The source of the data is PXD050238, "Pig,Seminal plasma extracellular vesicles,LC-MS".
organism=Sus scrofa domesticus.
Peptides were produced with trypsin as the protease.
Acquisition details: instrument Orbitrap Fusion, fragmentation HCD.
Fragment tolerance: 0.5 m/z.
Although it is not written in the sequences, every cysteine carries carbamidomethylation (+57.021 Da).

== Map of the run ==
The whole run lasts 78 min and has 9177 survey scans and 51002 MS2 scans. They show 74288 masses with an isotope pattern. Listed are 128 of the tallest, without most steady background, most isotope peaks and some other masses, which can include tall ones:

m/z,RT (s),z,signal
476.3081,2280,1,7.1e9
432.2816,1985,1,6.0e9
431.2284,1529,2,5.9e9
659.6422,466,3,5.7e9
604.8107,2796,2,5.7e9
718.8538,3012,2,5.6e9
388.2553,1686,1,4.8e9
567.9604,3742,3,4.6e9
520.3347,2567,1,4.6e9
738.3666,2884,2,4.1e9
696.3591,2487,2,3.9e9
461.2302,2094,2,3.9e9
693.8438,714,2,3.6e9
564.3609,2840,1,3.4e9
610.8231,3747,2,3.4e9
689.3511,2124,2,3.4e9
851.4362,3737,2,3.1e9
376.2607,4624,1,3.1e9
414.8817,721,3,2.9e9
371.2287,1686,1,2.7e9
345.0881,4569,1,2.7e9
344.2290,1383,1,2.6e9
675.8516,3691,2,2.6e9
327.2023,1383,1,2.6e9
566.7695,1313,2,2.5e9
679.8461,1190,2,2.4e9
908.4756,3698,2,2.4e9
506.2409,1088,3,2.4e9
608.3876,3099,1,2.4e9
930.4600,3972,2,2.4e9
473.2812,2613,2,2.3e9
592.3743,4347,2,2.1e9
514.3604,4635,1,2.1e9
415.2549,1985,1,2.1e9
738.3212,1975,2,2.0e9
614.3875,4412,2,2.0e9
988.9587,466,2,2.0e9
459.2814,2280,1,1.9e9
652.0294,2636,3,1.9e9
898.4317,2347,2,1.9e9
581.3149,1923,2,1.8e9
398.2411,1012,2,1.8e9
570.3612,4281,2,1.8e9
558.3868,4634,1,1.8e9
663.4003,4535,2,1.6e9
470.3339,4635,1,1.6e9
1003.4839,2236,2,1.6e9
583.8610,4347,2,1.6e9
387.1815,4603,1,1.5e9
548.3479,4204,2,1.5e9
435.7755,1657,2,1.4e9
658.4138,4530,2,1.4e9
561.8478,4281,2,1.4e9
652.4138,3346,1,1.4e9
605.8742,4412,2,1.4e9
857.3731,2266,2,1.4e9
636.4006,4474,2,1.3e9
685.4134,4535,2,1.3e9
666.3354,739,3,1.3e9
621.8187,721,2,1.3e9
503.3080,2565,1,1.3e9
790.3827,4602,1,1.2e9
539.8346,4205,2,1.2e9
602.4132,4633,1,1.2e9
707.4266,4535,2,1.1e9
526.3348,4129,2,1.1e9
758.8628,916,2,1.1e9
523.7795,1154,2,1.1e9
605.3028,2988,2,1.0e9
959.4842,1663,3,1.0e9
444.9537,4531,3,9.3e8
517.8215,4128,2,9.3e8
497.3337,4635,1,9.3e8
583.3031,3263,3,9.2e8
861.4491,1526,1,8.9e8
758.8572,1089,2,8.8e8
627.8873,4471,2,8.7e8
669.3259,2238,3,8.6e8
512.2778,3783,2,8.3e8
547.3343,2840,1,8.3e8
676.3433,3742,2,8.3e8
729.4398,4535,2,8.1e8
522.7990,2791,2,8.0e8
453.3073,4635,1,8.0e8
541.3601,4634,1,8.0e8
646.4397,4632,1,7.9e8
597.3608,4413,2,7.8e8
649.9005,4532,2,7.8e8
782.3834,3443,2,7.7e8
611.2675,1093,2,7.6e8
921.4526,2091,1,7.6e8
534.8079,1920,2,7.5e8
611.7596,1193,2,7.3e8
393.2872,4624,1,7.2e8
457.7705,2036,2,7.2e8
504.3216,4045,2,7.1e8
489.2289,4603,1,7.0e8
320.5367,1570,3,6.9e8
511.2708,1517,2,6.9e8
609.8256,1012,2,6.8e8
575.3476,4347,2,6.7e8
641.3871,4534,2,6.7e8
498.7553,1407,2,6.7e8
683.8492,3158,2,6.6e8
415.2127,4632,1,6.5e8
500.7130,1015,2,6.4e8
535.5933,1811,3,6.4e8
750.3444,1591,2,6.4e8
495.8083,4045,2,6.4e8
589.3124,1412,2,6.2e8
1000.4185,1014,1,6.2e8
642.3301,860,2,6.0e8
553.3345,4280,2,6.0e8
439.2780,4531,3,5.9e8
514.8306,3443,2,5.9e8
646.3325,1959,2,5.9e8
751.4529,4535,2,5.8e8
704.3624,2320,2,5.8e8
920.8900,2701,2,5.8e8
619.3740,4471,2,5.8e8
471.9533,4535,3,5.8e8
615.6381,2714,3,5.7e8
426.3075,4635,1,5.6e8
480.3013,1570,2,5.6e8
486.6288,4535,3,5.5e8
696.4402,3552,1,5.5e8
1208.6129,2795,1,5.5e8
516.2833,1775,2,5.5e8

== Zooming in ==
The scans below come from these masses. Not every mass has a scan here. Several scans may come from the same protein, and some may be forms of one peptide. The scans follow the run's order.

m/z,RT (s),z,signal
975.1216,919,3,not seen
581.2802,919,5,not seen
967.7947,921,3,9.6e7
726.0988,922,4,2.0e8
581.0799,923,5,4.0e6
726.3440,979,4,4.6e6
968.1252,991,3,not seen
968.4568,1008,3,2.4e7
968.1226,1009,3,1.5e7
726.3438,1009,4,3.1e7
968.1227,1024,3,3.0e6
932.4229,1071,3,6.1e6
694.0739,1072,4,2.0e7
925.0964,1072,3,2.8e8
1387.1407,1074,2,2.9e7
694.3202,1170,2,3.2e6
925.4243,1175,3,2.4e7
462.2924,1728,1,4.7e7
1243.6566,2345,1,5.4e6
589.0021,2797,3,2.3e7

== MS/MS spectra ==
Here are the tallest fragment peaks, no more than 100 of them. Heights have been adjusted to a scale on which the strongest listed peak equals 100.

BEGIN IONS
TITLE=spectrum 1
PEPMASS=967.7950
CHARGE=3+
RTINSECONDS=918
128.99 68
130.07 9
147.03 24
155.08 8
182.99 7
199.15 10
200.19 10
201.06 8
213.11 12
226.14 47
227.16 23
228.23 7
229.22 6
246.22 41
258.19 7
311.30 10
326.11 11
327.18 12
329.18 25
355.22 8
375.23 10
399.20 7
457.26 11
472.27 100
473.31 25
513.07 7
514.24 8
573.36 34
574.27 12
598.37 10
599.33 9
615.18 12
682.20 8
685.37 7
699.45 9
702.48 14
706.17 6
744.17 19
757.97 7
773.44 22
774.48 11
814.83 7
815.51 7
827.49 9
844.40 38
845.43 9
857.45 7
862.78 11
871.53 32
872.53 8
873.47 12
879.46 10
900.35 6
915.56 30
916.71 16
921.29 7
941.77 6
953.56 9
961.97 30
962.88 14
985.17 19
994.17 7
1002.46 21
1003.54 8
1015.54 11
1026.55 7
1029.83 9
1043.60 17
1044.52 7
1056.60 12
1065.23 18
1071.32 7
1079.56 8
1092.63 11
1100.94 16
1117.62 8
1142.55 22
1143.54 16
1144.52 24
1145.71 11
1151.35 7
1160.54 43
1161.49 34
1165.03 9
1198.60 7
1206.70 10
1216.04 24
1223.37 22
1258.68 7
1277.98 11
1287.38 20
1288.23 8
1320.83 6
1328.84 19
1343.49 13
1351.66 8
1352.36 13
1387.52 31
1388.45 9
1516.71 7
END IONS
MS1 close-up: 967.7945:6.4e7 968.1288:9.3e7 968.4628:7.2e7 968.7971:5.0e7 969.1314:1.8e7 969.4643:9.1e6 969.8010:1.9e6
Peak labels: 472.27 y4+; 1160.54 b12+; 246.22 y2+; 844.40 y8+; 573.36 y5+; 1161.49 b12+ 13C; 871.53 y16++; 1387.52 y13+ or y27++; 915.56 y9+; 961.97 precursor-H2O+++; 473.31 y4+ 13C; 329.18 b3+; 1216.04 b24++; 1144.52 y11+ or y21++; 147.03 y1+; 1223.37 y23++; 773.44 y7+; 1142.55 b12-H2O+; 1002.46 b10+; 1287.38 y25++; 1328.84 b26++; 985.17 b19-H2O++; 1065.23 b21++; 1043.60 y10+; 1143.54 b12-H2O+ 13C; 916.71 y9+ 13C; 702.48 y6+; 615.18 b7+ or y17+++; 574.27 y5+ 13C; 873.47 b9+; 457.26 b5+; 774.48 y7+ 13C; 1206.70 b24-H2O++; 879.46 b17++; 598.37 b7-NH3+; 375.23 y3+; 1165.03 b23++; 514.24 b6+; 1351.66 y26++; 1003.54 b10+ 13C; 1079.56 y20++; 1044.52 y10+ 13C; 1516.71 y14+; 757.97 b15++; 1026.55 y10-NH3+; 994.17 b19++; 1258.68 y24++; 814.83 b16++
Likeliest peptide: KAEGAGTEEEGTPKENETQAAAETPEVK
Match confidence: 99%
Source protein: Brain abundant membrane attached signal protein 1 (BASP1, A0A8D0PSH7)

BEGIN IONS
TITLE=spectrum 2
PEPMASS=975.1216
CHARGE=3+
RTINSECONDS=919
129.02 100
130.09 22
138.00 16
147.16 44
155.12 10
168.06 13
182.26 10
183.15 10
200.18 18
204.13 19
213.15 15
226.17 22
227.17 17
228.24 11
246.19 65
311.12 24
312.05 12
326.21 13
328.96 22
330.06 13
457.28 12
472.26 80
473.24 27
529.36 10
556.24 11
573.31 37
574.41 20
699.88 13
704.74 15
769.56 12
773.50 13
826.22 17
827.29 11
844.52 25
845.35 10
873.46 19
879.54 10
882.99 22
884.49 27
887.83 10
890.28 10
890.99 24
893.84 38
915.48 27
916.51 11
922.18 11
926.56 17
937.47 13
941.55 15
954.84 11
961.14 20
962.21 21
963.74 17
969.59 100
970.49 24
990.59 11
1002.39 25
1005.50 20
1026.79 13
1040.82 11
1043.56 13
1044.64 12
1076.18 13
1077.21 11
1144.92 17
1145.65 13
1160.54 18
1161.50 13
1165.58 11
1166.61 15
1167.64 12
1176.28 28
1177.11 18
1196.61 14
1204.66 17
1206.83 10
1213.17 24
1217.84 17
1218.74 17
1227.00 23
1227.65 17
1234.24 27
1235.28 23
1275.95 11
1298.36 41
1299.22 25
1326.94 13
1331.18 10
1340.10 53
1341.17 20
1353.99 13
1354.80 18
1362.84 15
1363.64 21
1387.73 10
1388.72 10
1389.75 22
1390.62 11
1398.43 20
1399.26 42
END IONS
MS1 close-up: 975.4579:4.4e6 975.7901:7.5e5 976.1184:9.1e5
Compared with scan 1, the neutral mass is about 21.98 Da heavier. Shared peaks include scan 1's y1+, y2+, y4+, y5+, y7+, y8+, y9+ and y10+. Shifted by that mass, divided by the ion's charge: that scan's b21++ to 1076.18, b23++ to 1176.28, b24++ to 1227.00, y23++ to 1234.24, y25++ to 1298.36.
Peak labels: 129.02 y1-H2O+; 472.26 y4+; 246.19 y2+; 147.16 y1+; 1298.36 y25++; 893.84 b26+++; 573.31 y5+; 1176.28 b23++; 915.48 y9+; 1234.24 y23++; 473.24 y4+ 13C; 1002.39 b10+; 844.52 y8+; 1227.00 b24++; 873.46 b9+ or y16-H2O++; 1160.54 b12+; 200.18 b2+; 1362.84 y26++; 1161.50 b12+ 13C; 1043.56 y10+; 773.50 y7+; 1076.18 b21++; 457.28 b5+; 916.51 y9+ 13C; 845.35 y8+ 13C; 183.15 b2-NH3+; 1387.73 y13+; 1388.72 y13+ 13C
Likeliest peptide: KAEGAGTEEEGTPKENETQAAAETPEVK with a sodium ion in place of a proton (+21.982 Da); the site is not settled
Match confidence: 90%
Source protein: Brain abundant membrane attached signal protein 1 (BASP1, A0A8D0PSH7)

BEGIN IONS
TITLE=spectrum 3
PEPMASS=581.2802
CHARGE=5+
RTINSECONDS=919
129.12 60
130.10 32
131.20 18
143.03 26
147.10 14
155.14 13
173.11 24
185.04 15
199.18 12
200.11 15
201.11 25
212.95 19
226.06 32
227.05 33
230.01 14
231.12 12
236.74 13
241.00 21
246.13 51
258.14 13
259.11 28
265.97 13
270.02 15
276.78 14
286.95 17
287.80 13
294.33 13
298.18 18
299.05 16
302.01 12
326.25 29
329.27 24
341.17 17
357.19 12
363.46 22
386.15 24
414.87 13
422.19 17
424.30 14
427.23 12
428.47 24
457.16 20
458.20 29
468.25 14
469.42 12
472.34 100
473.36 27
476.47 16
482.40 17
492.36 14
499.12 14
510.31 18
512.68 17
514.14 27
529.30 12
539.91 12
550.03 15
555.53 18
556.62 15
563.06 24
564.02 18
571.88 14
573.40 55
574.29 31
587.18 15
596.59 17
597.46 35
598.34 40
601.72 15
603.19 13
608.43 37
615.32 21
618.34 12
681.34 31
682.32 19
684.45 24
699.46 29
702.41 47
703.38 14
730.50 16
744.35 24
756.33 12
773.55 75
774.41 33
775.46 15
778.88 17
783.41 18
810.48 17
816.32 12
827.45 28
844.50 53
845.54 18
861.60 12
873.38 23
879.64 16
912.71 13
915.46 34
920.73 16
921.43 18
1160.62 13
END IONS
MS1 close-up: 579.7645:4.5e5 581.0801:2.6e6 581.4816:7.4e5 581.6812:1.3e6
Peak labels: 472.34 y4+; 773.55 y7+; 129.12 y1-H2O+; 573.40 y5+; 844.50 y8+; 246.13 y2+; 702.41 y6+; 598.34 b7-NH3+; 915.46 y9+; 774.41 y7+ 13C; 827.45 y8-NH3+; 473.36 y4+ 13C; 744.35 b8+; 329.27 b3+; 684.45 y6-H2O+ or b14-H2O++; 386.15 b4+; 873.38 b9+; 615.32 b7+; 845.54 y8+ 13C; 879.64 b17++; 200.11 b2+; 703.38 y6+ 13C; 147.10 y1+; 1160.62 b12+
Likeliest peptide: KAEGAGTEEEGTPKENETQAAAETPEVK at M+1
Match confidence: 98%
Source protein: Brain abundant membrane attached signal protein 1 (BASP1, A0A8D0PSH7)

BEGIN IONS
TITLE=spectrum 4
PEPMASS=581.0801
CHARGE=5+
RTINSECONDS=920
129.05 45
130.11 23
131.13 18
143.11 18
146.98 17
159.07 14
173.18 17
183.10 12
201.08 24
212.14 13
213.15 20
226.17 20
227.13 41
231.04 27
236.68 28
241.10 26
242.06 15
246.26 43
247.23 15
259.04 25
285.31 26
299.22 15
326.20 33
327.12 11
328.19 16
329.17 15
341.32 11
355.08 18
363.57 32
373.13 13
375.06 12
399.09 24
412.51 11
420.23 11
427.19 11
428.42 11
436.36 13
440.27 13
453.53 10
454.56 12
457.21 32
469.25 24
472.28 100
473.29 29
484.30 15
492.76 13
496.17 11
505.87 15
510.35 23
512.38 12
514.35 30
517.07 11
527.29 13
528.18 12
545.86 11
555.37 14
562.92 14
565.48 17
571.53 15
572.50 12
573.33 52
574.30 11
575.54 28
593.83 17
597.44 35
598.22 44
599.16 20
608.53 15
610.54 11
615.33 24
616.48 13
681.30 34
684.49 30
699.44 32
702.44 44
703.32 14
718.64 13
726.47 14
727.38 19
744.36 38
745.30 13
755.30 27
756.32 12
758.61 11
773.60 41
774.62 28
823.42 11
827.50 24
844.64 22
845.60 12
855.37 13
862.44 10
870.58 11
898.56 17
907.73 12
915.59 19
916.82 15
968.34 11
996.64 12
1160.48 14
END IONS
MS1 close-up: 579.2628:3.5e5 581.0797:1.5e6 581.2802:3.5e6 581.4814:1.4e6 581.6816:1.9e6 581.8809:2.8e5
Same neutral mass as scan 1, at another charge and at about the same time. The peaks in common include that scan's b6+, b12+, y2+, y4+, y5+, y6+, y7+ and y9+.
Peak labels: 472.28 y4+; 573.33 y5+; 129.05 y1-H2O+; 702.44 y6+; 246.26 y2+; 773.60 y7+; 744.36 b8+; 457.21 b5+; 514.35 b6+; 473.29 y4+ 13C; 615.33 b7+; 915.59 y9+; 727.38 b8-NH3+; 1160.48 b12+; 703.32 y6+ 13C; 555.37 y5-H2O+; 745.30 b8+ 13C; 440.27 b5-NH3+; 616.48 b7+ 13C; 574.30 y5+ 13C
Likeliest peptide: KAEGAGTEEEGTPKENETQAAAETPEVK
Match confidence: 99%
Source protein: Brain abundant membrane attached signal protein 1 (BASP1, A0A8D0PSH7)

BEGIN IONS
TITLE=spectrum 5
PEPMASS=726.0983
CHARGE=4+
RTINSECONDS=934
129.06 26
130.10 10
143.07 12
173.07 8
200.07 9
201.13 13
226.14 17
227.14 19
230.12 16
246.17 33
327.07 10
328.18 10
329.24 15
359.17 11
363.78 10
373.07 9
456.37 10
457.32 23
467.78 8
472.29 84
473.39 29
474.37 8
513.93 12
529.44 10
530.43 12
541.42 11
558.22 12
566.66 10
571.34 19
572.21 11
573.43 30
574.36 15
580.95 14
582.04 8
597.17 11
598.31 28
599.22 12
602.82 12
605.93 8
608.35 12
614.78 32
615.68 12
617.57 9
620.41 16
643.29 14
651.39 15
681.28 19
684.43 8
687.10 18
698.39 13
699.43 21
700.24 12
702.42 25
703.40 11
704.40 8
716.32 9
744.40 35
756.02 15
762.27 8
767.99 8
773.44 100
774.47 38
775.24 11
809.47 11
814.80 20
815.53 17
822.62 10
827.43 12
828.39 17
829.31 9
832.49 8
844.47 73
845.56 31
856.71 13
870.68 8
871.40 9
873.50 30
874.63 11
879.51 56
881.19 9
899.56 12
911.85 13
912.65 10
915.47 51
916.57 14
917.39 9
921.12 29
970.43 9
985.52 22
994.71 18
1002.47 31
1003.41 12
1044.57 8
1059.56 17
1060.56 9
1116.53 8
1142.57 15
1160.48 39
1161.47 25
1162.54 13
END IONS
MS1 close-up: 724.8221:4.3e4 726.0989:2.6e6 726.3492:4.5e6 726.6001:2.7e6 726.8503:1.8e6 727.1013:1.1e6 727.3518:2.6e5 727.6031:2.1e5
Same neutral mass as scan 4, at another charge and at about the same time. Recurring here: scan 4's b8+, b12+, y2+, y4+, y5+, y6+, y7+ and y9+.
Peak labels: 773.44 y7+; 472.29 y4+; 844.47 y8+; 879.51 b17++; 915.47 y9+; 1160.48 b12+; 774.47 y7+ 13C; 744.40 b8+; 246.17 y2+; 1002.47 b10+; 845.56 y8+ 13C; 573.43 y5+; 873.50 b9+; 473.39 y4+ 13C; 598.31 b7-NH3+; 1161.47 b12+ 13C; 702.42 y6+; 457.32 b5+; 1059.56 b11+; 1142.57 b12-H2O+; 574.36 y5+ 13C; 329.24 b3+; 916.57 y9+ 13C; 1003.41 b10+ 13C; 530.43 b11++; 599.22 b7-NH3+ 13C; 827.43 y8-NH3+; 703.40 y6+ 13C; 874.63 b9+ 13C; 1060.56 b11+ 13C
Likeliest peptide: KAEGAGTEEEGTPKENETQAAAETPEVK
Match confidence: 99%
Source protein: Brain abundant membrane attached signal protein 1 (BASP1, A0A8D0PSH7)

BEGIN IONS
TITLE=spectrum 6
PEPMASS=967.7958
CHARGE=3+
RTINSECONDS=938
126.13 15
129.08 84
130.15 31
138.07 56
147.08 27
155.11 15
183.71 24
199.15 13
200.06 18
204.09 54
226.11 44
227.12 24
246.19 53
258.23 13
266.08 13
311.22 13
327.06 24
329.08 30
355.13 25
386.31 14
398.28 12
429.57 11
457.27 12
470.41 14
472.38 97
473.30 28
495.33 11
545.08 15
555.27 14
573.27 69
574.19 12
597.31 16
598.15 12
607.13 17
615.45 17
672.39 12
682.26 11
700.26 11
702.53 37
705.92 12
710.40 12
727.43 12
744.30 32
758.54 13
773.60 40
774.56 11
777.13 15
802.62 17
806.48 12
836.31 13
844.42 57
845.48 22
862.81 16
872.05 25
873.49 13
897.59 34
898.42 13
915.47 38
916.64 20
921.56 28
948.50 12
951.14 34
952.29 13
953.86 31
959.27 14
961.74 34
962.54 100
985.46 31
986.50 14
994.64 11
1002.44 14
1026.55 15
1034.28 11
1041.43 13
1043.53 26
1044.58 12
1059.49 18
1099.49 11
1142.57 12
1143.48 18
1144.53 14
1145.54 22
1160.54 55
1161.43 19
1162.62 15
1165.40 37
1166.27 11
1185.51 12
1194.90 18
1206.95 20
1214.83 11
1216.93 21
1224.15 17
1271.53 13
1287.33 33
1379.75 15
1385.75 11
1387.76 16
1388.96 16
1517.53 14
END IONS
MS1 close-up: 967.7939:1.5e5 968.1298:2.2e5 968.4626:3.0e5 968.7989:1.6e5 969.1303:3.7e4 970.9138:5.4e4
The same neutral mass as scan 4, at another charge and at about the same time. The peaks in common include that scan's b8+, b12+, y2+, y4+, y5+, y6+, y7+ and y9+.
Peak labels: 472.38 y4+; 129.08 y1-H2O+; 573.27 y5+; 844.42 y8+; 1160.54 b12+; 246.19 y2+; 773.60 y7+; 915.47 y9+; 702.53 y6+; 1165.40 b23++; 961.74 precursor-H2O+++; 1287.33 y25++; 744.30 b8+; 329.08 b3+; 473.30 y4+ 13C; 147.08 y1+; 1043.53 y10+; 845.48 y8+ 13C; 916.64 y9+ 13C; 1161.43 b12+ 13C; 1143.48 b12-NH3+; 1194.90 y22++; 200.06 b2+; 1059.49 b11+; 615.45 b7+; 597.31 b7-H2O+; 1387.76 y13+; 1026.55 y10-NH3+; 555.27 y5-H2O+; 386.31 b4+; 1002.44 b10+; 311.22 b3-H2O+; 873.49 b9+; 1041.43 b11-H2O+; 457.27 b5+; 1142.57 b12-H2O+; 1044.58 y10+ 13C; 574.19 y5+ 13C; 774.56 y7+ 13C; 1385.75 b14+
Likeliest peptide: KAEGAGTEEEGTPKENETQAAAETPEVK
Match confidence: 99%
Source protein: Brain abundant membrane attached signal protein 1 (BASP1, A0A8D0PSH7)

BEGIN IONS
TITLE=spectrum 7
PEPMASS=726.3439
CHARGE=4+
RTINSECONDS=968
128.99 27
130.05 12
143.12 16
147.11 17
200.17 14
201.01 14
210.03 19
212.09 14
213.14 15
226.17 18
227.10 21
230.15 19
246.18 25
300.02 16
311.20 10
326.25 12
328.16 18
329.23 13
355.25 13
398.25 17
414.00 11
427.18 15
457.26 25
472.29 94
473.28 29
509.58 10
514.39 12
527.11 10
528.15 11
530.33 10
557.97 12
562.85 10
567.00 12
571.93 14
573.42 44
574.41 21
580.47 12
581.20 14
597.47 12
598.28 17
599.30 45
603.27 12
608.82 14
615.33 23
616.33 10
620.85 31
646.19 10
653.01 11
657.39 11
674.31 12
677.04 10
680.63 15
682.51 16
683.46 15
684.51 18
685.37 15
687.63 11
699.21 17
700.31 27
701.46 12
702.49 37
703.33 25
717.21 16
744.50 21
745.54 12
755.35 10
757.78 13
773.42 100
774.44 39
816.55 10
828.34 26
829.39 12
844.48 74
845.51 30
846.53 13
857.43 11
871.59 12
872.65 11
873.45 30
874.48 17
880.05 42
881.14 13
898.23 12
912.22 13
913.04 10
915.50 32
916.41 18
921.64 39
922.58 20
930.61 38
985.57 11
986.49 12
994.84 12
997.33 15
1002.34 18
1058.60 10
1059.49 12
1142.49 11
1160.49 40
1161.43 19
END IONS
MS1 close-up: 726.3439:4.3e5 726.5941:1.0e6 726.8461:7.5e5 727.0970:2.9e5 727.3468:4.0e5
Compared with scan 6, the neutral mass is about 0.98 Da heavier. The peaks in common include that scan's y1+, y2+, y4+, y5+, y6+, y7+, y8+ and y9+.
Peak labels: 773.42 y7+; 472.29 y4+; 844.48 y8+; 573.42 y5+; 880.05 b17++; 1160.49 b12+; 921.64 b18-H2O++; 774.44 y7+ 13C; 930.61 b18++; 702.49 y6+; 915.50 y9+; 620.85 b18+++; 873.45 b9+; 845.51 y8+ 13C; 473.28 y4+ 13C; 246.18 y2+; 457.26 b5+; 615.33 b7+; 574.41 y5+ 13C; 1161.43 b12+ 13C; 916.41 y9+ 13C; 874.48 b9+ 13C; 598.28 b7-NH3+; 147.11 y1+; 200.17 b2+; 1059.49 b11+; 1142.49 b12-H2O+; 311.20 b3-H2O+; 530.33 b11++; 616.33 b7+ 13C
Likeliest peptide: KAEGAGTEEEGTPKEN(deam)ETQAAAETPEVK
Match confidence: 90%
Source protein: Brain abundant membrane attached signal protein 1 (BASP1, A0A8D0PSH7)

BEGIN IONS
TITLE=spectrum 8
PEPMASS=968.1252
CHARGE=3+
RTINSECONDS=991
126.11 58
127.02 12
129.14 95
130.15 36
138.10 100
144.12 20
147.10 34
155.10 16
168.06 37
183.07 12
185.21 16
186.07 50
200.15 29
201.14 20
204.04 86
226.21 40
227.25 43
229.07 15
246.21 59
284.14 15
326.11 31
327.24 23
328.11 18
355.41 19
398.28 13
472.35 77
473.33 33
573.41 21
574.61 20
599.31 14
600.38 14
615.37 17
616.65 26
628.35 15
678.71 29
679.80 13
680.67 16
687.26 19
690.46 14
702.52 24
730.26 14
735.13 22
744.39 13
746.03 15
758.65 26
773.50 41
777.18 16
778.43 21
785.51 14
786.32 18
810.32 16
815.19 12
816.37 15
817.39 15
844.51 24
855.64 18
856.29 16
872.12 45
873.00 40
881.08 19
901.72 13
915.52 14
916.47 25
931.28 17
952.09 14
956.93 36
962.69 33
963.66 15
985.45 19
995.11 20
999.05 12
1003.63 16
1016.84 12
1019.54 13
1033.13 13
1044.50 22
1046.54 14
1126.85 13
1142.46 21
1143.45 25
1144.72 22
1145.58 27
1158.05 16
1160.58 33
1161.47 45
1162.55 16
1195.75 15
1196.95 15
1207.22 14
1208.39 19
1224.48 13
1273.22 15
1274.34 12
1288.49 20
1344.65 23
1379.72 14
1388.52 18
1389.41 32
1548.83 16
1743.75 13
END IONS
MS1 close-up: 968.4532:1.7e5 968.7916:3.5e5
Same neutral mass as scan 7, at another charge and at about the same time. A modification may sit on another residue here, which would move the fragments between the two sites. Shared peaks include that scan's b12+, y1+, y2+, y4+, y6+, y7+, y8+ and y9+.
Peak labels: 129.14 y1-H2O+; 472.35 y4+; 246.21 y2+; 872.12 y16++; 773.50 y7+; 147.10 y1+; 1160.58 b12+; 473.33 y4+ 13C; 200.15 b2+; 1145.58 y11+; 1143.45 b12-NH3+; 844.51 y8+; 702.52 y6+; 1044.50 y10+; 1144.72 y21++; 1142.46 b12-H2O+; 573.41 y5+ or y11++; 687.26 b20+++; 985.45 b10-NH3+ or b19-H2O++; 1388.52 y13+; 615.37 b7+; 816.37 y23+++; 229.07 b5++ or y2-NH3+; 1207.22 b24-H2O++; 915.52 y9+; 744.39 b8+; 815.19 b16++ or y15-NH3++
Likeliest peptide: KAEGAGTEEEGTPKENETQ(deam)AAAETPEVK
Match confidence: 75%
Could also be: KAEGAGTEEEGTPKEN(deam)ETQAAAETPEVK (20%)
Positional isomers that this scan does not fully resolve.
Source protein: Brain abundant membrane attached signal protein 1 (BASP1, A0A8D0PSH7)

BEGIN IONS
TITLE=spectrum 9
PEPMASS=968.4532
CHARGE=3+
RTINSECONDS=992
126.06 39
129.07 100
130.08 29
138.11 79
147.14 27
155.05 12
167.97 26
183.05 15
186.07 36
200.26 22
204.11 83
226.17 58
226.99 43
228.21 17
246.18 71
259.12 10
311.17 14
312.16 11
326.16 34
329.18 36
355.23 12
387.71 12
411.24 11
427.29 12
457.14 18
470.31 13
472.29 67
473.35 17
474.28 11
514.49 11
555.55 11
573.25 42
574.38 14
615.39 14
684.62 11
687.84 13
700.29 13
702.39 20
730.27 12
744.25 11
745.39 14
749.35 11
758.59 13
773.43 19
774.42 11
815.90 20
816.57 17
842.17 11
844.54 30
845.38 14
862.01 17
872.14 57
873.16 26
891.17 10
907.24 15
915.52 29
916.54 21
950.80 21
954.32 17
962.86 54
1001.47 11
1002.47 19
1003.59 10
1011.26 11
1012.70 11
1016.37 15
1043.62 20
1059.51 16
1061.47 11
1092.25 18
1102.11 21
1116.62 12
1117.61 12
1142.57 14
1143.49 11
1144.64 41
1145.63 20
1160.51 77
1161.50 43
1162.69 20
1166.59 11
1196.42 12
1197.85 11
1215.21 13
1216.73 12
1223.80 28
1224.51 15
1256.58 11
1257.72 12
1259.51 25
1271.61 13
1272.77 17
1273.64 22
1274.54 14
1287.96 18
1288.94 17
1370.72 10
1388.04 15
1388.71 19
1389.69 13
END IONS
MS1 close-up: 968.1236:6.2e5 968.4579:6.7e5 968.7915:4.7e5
Peak labels: 129.07 y1-H2O+; 1160.51 b12+; 246.18 y2+; 472.29 y4+; 872.14 y16++; 1161.50 b12+ 13C; 573.25 y5+; 1144.64 y11+; 329.18 b3+; 844.54 y8+; 915.52 y9+; 1223.80 y23++; 147.14 y1+; 1273.64 y12+; 916.54 y9+ 13C; 1043.62 y10+; 702.39 y6+; 1145.63 y11+ 13C; 1388.71 y13+; 773.43 y7+; 1002.47 b10+; 473.35 y4+ 13C; 1059.51 b11+; 615.39 b7+ or y17+++; 1274.54 y12+ 13C; 311.17 b3-H2O+; 574.38 y5+ 13C; 845.38 y8+ 13C; 1389.69 y13+ 13C; 774.42 y7+ 13C; 1256.58 y12-NH3+; 1003.59 b10+ 13C
Likeliest peptide: KAEGAGTEEEGTPKEN(deam)ETQAAAETPEVK at M+1
Match confidence: 75%
Could also be: KAEGAGTEEEGTPKENETQ(deam)AAAETPEVK at M+1 (10%); KAEGAGTEEEGTPKEN(deam)ETQ(deam)AAAETPEVK (5%)
A deamidated peptide is hard to tell from a heavier isotope of the unmodified one.
Source protein: Brain abundant membrane attached signal protein 1 (BASP1, A0A8D0PSH7)

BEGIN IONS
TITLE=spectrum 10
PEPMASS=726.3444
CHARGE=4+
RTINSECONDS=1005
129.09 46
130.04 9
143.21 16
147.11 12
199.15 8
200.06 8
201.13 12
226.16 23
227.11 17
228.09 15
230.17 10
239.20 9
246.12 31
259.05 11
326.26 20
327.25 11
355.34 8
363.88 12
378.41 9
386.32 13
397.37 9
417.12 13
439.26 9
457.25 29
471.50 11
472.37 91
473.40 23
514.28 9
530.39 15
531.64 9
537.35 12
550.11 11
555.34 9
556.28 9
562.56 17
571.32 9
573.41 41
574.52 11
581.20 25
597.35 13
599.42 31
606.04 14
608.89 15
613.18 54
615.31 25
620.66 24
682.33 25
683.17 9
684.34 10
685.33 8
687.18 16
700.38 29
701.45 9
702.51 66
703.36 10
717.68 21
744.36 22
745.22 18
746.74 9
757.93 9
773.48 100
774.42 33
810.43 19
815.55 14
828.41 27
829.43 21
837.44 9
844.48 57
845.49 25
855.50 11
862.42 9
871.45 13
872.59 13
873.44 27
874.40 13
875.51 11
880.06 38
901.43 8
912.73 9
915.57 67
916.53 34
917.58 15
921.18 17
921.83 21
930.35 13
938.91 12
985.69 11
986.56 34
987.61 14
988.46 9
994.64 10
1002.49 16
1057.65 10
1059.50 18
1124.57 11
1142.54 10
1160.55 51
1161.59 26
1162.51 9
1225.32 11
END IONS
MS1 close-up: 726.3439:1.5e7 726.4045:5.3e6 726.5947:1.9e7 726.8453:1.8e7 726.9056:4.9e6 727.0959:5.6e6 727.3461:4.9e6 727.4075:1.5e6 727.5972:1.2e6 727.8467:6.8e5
Same precursor as scan 7. Recurring here: scan 7's y1+, y2+, y4+, y5+, y6+, y7+, y8+ and y9+.
Peak labels: 773.48 y7+; 472.37 y4+; 915.57 y9+; 702.51 y6+; 844.48 y8+; 1160.55 b12+; 129.09 y1-H2O+; 573.41 y5+; 880.06 b17++; 916.53 y9+ 13C; 774.42 y7+ 13C; 246.12 y2+; 457.25 b5+; 873.44 b9+; 1161.59 b12+ 13C; 615.31 b7+; 845.49 y8+ 13C; 473.40 y4+ 13C; 744.36 b8+; 1059.50 b11+; 1002.49 b10+; 530.39 b11++; 815.55 b16++; 930.35 b18++; 386.32 b4+; 874.40 b9+ 13C; 597.35 b7-H2O+; 147.11 y1+; 574.52 y5+ 13C; 1142.54 b12-H2O+; 703.36 y6+ 13C; 994.64 b19++; 514.28 b6+; 439.26 b5-H2O+; 757.93 b15++; 555.34 y5-H2O+
Likeliest peptide: KAEGAGTEEEGTPKEN(deam)ETQAAAETPEVK
Match confidence: 90%
Source protein: Brain abundant membrane attached signal protein 1 (BASP1, A0A8D0PSH7)

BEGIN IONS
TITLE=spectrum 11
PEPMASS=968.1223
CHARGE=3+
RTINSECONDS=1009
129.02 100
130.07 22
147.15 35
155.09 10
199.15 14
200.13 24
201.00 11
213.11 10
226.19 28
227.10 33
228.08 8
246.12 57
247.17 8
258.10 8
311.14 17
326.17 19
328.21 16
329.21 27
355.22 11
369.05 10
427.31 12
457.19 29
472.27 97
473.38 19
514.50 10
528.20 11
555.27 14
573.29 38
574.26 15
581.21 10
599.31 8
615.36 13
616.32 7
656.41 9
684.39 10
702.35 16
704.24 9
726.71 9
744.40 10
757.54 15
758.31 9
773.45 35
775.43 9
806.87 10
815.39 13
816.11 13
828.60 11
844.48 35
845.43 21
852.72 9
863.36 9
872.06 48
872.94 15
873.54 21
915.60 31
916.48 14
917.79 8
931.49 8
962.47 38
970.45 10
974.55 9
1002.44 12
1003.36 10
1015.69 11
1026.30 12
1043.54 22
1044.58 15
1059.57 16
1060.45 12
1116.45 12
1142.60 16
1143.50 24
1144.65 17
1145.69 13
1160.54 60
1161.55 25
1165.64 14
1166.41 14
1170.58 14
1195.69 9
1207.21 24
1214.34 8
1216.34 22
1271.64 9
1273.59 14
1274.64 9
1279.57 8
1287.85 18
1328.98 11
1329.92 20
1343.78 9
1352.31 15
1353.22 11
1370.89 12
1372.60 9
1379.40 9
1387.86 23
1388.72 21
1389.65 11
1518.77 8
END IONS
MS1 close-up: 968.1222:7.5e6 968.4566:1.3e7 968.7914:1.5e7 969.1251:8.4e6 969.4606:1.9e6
The same neutral mass as scan 7, at another charge. Recurring here: scan 7's y1+, y2+, y4+, y5+, y6+, y7+, y8+ and y9+.
Peak labels: 472.27 y4+; 1160.54 b12+; 246.12 y2+; 872.06 y16++; 573.29 y5+; 962.47 precursor-H2O+++; 147.15 y1+; 844.48 y8+; 773.45 y7+; 915.60 y9+; 457.19 b5+; 329.21 b3+; 1161.55 b12+ 13C; 1207.21 b24-H2O++; 200.13 b2+; 1143.50 b12-NH3+; 1387.86 y27++; 1216.34 b24++; 1043.54 y10+; 1388.72 y13+; 873.54 b9+; 845.43 y8+ 13C; 473.38 y4+ 13C; 1287.85 y25++; 702.35 y6+; 1059.57 b11+; 1352.31 y26++; 574.26 y5+ 13C; 1044.58 y10+ 13C; 1273.59 y12+; 916.48 y9+ 13C; 1165.64 b23++; 615.36 b7+; 815.39 b16++; 1002.44 b10+; 1060.45 b11+ 13C; 1015.69 y19++; 1389.65 y13+ 13C; 744.40 b8+; 1003.36 b10+ 13C; 684.39 y6-H2O+ or b14-H2O++; 1274.64 y12+ 13C; 258.10 b6++; 1214.34 y23-H2O++
Likeliest peptide: KAEGAGTEEEGTPKEN(deam)ETQAAAETPEVK
Match confidence: 85%
Could also be: KAEGAGTEEEGTPKENETQ(deam)AAAETPEVK (5%)
Positional isomers that this scan does not fully resolve.
Source protein: Brain abundant membrane attached signal protein 1 (BASP1, A0A8D0PSH7)

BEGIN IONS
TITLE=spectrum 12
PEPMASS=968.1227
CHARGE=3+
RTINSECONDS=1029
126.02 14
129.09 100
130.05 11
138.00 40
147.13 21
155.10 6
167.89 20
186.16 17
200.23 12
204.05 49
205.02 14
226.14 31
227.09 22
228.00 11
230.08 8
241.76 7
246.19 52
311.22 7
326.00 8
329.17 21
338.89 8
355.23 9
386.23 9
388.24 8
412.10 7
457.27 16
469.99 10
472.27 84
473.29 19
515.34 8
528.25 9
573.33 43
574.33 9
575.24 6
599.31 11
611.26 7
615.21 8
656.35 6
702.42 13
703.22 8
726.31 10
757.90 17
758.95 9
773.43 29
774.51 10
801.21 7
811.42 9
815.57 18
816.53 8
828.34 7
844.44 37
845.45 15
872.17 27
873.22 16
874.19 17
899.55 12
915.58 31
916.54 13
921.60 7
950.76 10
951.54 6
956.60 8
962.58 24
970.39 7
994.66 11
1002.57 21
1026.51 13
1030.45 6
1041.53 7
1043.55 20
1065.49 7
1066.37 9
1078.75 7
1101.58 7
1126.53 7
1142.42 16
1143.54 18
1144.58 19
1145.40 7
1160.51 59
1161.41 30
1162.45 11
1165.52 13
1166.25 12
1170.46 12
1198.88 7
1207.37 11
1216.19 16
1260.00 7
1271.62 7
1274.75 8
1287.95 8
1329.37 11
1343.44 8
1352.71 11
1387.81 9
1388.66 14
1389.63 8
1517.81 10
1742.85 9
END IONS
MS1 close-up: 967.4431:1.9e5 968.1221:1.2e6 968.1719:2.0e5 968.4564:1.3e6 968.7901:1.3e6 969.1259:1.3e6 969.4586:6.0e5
The same neutral mass as scan 7, at another charge. Recurring here: scan 7's y1+, y2+, y4+, y5+, y6+, y7+, y8+ and y9+.
Peak labels: 129.09 y1-H2O+; 472.27 y4+; 1160.51 b12+; 246.19 y2+; 573.33 y5+; 844.44 y8+; 915.58 y9+; 1161.41 b12+ 13C; 773.43 y7+; 872.17 y16++; 1002.57 b10+; 329.17 b3+; 147.13 y1+; 1043.55 y10+; 473.29 y4+ 13C; 1144.58 y11+; 815.57 b16++; 1143.54 b12-NH3+; 757.90 b15++; 1142.42 b12-H2O+; 1216.19 b24++; 457.27 b5+; 1388.66 y13+; 702.42 y6+; 1165.52 b23++; 916.54 y9+ 13C; 1026.51 y10-NH3+; 200.23 b2+; 994.66 b19++; 1329.37 b26++; 1517.81 y14+; 726.31 b8-H2O+; 774.51 y7+ 13C; 386.23 b4+; 1387.81 y27++; 574.33 y5+ 13C; 1742.85 y16+; 1389.63 y13+ 13C; 1287.95 y25++; 1145.40 y11+ 13C; 1065.49 b21++; 311.22 b3-H2O+; 1041.53 b11-H2O+; 1126.53 y11-H2O+; 921.60 b18-H2O++; 1030.45 b20++
Likeliest peptide: KAEGAGTEEEGTPKEN(deam)ETQAAAETPEVK
Match confidence: 95%
Source protein: Brain abundant membrane attached signal protein 1 (BASP1, A0A8D0PSH7)

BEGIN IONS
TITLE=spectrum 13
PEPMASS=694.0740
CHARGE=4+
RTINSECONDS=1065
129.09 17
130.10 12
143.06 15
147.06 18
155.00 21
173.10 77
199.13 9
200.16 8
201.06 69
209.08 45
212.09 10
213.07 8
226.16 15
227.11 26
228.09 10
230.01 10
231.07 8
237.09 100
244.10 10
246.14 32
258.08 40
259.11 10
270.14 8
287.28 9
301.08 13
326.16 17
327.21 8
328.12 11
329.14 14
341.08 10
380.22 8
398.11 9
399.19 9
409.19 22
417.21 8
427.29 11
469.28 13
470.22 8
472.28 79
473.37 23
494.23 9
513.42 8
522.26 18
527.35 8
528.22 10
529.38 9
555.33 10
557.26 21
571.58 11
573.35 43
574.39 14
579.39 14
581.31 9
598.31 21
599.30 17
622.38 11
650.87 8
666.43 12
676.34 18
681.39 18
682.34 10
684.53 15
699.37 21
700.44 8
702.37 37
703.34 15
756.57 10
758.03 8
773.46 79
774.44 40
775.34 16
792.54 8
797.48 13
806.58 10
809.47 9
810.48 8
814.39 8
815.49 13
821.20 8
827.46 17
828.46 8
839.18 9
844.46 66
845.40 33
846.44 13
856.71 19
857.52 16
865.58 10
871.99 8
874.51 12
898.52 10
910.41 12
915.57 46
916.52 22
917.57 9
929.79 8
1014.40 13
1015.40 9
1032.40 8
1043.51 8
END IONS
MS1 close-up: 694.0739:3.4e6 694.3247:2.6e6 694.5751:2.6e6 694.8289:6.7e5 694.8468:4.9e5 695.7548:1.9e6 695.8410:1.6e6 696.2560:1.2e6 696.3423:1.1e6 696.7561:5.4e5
Compared with scan 1, the neutral mass is about 128.10 Da lighter. Recurring here: that scan's y2+, y4+, y5+, y6+, y7+, y8+, y9+ and y10+. Shifted by that mass, divided by the ion's charge: that scan's b3+ to 201.06 (b2+ here), b5+ to 329.14 (b4+ here), b12+ to 1032.40 (b11+ here), b17++ to 815.49 (b16++ here), b19++ to 929.79 (b18++ here).
Peak labels: 472.28 y4+; 773.46 y7+; 173.10 a2+; 201.06 b2+; 844.46 y8+; 915.57 y9+; 573.35 y5+; 774.44 y7+ 13C; 258.08 b3+; 702.37 y6+; 845.40 y8+ 13C; 246.14 y2+; 473.37 y4+ 13C; 916.52 y9+ 13C; 147.06 y1+; 129.09 y1-H2O+; 827.46 y8-NH3+; 703.34 y6+ 13C; 574.39 y5+ 13C; 329.14 b4+; 815.49 b16++; 1014.40 b11-H2O+; 555.33 y5-H2O+; 287.28 y5++; 1015.40 b11-H2O+ 13C; 828.46 y8-NH3+ 13C; 1032.40 b11+; 929.79 b18++; 1043.51 y10+
Likeliest peptide: AEGAGTEEEGTPKENETQAAAETPEVK
Match confidence: 99%
Source protein: Brain abundant membrane attached signal protein 1 (BASP1, A0A8D0PSH7)

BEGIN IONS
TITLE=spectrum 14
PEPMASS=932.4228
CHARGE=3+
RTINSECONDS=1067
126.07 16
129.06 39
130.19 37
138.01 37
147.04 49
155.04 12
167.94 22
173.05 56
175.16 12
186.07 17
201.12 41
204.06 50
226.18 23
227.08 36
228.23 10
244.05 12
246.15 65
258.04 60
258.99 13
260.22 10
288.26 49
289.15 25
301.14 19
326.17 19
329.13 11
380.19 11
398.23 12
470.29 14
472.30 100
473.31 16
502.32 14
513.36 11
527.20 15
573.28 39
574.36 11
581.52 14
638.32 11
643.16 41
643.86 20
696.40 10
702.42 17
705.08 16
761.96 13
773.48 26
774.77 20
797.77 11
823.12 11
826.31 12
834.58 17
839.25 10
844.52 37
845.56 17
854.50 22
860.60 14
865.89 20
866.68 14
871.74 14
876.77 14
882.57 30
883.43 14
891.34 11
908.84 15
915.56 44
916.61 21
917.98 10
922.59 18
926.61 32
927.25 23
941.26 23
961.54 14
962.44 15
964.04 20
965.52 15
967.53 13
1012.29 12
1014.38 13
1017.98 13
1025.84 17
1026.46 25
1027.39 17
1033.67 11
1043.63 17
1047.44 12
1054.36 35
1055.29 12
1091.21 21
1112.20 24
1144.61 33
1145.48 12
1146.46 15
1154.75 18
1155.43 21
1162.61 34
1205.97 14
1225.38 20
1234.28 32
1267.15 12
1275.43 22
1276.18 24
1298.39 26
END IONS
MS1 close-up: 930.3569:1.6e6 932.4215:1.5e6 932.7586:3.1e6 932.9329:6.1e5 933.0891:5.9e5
Relative to scan 13, this peptide measures about 21.98 Da heavier. Shared peaks include that scan's y2+, y4+, y5+, y6+, y7+, y8+, y9+ and y10+. Shifted by that mass: scan 13's b11+ to 1054.36.
Peak labels: 472.30 y4+; 246.15 y2+; 258.04 b3+; 173.05 a2+; 147.04 y1+; 915.56 y9+; 201.12 b2+; 573.28 y5+; 129.06 y1-H2O+; 844.52 y8+; 1054.36 b11+; 1162.61 b23++; 1144.61 y11+; 1234.28 y23++; 926.61 precursor-H2O+++; 773.48 y7+; 1298.39 y25++; 1112.20 b22++; 1155.43 y21++; 916.61 y9+ 13C; 1043.63 y10+; 845.56 y8+ 13C; 702.42 y6+; 473.31 y4+ 13C; 705.08 b14++; 871.74 y16++; 761.96 b15++; 1055.29 b11+ 13C; 826.31 b16++ or y8-H2O+; 1145.48 y11+ 13C; 1047.44 b21++; 1012.29 b20++; 574.36 y5+ 13C; 823.12 y15++ or y23+++; 329.13 b4+
Likeliest peptide: AEGAGTEEEGTPKENETQAAAETPEVK plus a sodium ion in place of a proton (+21.982 Da), site not determined
Match confidence: 90%
Source protein: Brain abundant membrane attached signal protein 1 (BASP1, A0A8D0PSH7)

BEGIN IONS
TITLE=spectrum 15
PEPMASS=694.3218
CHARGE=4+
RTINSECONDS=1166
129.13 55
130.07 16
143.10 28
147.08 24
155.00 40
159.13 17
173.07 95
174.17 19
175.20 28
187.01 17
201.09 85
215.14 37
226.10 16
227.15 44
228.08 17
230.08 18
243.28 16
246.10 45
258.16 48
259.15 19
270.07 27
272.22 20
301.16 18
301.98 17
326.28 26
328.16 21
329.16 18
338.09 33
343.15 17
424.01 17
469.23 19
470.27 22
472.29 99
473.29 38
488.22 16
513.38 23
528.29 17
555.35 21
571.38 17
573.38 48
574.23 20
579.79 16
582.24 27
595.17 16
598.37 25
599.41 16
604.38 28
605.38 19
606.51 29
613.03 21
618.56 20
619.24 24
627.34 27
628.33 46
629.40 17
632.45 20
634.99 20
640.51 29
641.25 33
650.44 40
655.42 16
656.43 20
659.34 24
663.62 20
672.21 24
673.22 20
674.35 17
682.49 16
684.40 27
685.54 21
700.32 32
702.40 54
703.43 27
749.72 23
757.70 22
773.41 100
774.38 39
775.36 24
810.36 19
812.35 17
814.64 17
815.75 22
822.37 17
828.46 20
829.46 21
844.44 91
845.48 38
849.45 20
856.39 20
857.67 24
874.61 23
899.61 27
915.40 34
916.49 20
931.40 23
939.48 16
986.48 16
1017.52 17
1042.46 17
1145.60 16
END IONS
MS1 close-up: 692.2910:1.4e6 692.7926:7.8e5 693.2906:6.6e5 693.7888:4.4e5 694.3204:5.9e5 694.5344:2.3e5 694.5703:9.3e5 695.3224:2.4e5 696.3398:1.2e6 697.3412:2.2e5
Against scan 13, the neutral mass is about 0.99 Da heavier. The peaks in common include that scan's y1+, y2+, y4+, y5+, y6+, y7+, y8+ and y9+.
Peak labels: 773.41 y7+; 472.29 y4+; 173.07 a2+; 844.44 y8+; 201.09 b2+; 129.13 y1-H2O+; 702.40 y6+; 573.38 y5+; 258.16 b3+; 246.10 y2+; 774.38 y7+ 13C; 473.29 y4+ 13C; 845.48 y8+ 13C; 915.40 y9+; 684.40 y6-H2O+; 703.43 y6+ 13C; 147.08 y1+; 931.40 b10+; 555.35 y5-H2O+; 916.49 y9+ 13C; 574.23 y5+ 13C; 856.39 b9-H2O+; 469.23 b6-H2O+; 230.08 a3+; 301.16 a4+
Likeliest peptide: AEGAGTEEEGTPKEN(deam)ETQAAAETPEVK
Match confidence: 50%
Could also be: AEGAGTEEEGTPKENETQAAAETPEVK at M+1 (20%); AEGAGTEEEGTPKENETQ(deam)AAAETPEVK (20%)
A deamidated peptide is hard to tell from a heavier isotope of the unmodified one.
Source protein: Brain abundant membrane attached signal protein 1 (BASP1, A0A8D0PSH7)

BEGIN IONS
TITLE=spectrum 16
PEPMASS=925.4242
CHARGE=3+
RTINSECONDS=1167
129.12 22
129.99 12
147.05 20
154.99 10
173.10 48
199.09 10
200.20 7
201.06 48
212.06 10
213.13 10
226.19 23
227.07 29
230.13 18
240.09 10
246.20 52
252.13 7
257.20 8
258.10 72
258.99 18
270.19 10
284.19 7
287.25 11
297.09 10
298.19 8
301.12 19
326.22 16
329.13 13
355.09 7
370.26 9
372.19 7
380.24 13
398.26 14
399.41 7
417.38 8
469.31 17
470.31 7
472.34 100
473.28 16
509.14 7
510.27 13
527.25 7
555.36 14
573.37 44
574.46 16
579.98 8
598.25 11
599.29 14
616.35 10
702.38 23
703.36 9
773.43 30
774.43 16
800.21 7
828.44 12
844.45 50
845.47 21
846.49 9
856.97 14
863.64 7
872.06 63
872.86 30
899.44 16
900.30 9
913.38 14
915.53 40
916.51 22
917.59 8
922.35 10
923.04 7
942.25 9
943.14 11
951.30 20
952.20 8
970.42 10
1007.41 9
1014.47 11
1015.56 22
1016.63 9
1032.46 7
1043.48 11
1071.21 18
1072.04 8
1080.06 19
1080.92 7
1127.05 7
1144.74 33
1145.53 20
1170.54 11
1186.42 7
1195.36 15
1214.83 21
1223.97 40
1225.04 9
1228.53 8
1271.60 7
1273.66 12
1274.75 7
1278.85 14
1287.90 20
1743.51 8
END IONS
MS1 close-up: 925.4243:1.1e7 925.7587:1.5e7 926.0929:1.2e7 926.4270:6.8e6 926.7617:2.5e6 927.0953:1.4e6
Relative to scan 13, the neutral mass is about 0.98 Da heavier. Recurring here: scan 13's y4+, y5+, y5++, y6+, y7+, y8+, y9+ and y10+.
Peak labels: 472.34 y4+; 258.10 b3+; 872.06 y16++; 246.20 y2+; 844.45 y8+; 173.10 a2+; 201.06 b2+; 573.37 y5+; 1223.97 y23++; 915.53 y9+; 1144.74 y21++ or y11+; 773.43 y7+; 702.38 y6+; 916.51 y9+ 13C; 129.12 y1-H2O+; 1015.56 y19++; 845.47 y8+ 13C; 951.30 y18++; 1287.90 y25++; 147.05 y1+; 1080.06 y20++; 230.13 a3+; 1071.21 y20-H2O++; 469.31 b6-H2O+; 473.28 y4+ 13C; 774.43 y7+ 13C; 574.46 y5+ 13C; 1195.36 y22++; 555.36 y5-H2O+; 913.38 b10-H2O+; 329.13 b4+; 1273.66 y12+; 598.25 b7-H2O+; 1043.48 y10+; 287.25 y5++; 1014.47 b11-H2O+; 922.35 y17++ or b18-NH3++; 240.09 b3-H2O+; 616.35 b7+; 703.36 y6+ 13C; 1032.46 b11+; 1274.75 y12+ 13C
Likeliest peptide: AEGAGTEEEGTPKEN(deam)ETQAAAETPEVK
Match confidence: 80%
Could also be: AEGAGTEEEGTPKENETQ(deam)AAAETPEVK (5%)
Positional isomers that this scan does not fully resolve.
Source protein: Brain abundant membrane attached signal protein 1 (BASP1, A0A8D0PSH7)

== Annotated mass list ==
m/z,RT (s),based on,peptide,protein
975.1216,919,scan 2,"KAEGAGTEEEGTPKENETQAAAETPEVK and a sodium ion in place of a proton (+21.982 Da), position not fixed by the fragments",BASP1
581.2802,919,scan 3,KAEGAGTEEEGTPKENETQAAAETPEVK at M+1,BASP1
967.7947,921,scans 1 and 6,KAEGAGTEEEGTPKENETQAAAETPEVK,BASP1
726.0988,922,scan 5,KAEGAGTEEEGTPKENETQAAAETPEVK,BASP1
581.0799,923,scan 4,KAEGAGTEEEGTPKENETQAAAETPEVK,BASP1
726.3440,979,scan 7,KAEGAGTEEEGTPKEN(deam)ETQAAAETPEVK,BASP1
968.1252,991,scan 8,KAEGAGTEEEGTPKENETQ(deam)AAAETPEVK (site uncertain),BASP1
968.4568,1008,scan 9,KAEGAGTEEEGTPKEN(deam)ETQAAAETPEVK at M+1 (uncertain),BASP1
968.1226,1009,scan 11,KAEGAGTEEEGTPKEN(deam)ETQAAAETPEVK (site uncertain),BASP1
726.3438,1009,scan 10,KAEGAGTEEEGTPKEN(deam)ETQAAAETPEVK,BASP1
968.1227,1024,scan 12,KAEGAGTEEEGTPKEN(deam)ETQAAAETPEVK,BASP1
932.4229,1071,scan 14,"AEGAGTEEEGTPKENETQAAAETPEVK plus a sodium ion in place of a proton (+21.982 Da), site not determined",BASP1
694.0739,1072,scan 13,AEGAGTEEEGTPKENETQAAAETPEVK,BASP1
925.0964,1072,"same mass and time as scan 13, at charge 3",AEGAGTEEEGTPKENETQAAAETPEVK,BASP1
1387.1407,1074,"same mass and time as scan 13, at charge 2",AEGAGTEEEGTPKENETQAAAETPEVK,BASP1
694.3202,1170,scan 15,AEGAGTEEEGTPKEN(deam)ETQAAAETPEVK (uncertain),BASP1
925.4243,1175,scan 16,AEGAGTEEEGTPKEN(deam)ETQAAAETPEVK (site uncertain),BASP1
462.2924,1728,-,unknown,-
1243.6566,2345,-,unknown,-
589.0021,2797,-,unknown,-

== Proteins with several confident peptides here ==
- Scans 1, 2, 3, 4, 5, 6, 7, 8, 9, 10, 11, 12, 13, 14, 15 and 16: 2 peptides of Brain abundant membrane attached signal protein 1 (BASP1, A0A8D0PSH7). These scans cover residues 25-52 of its 228 residues.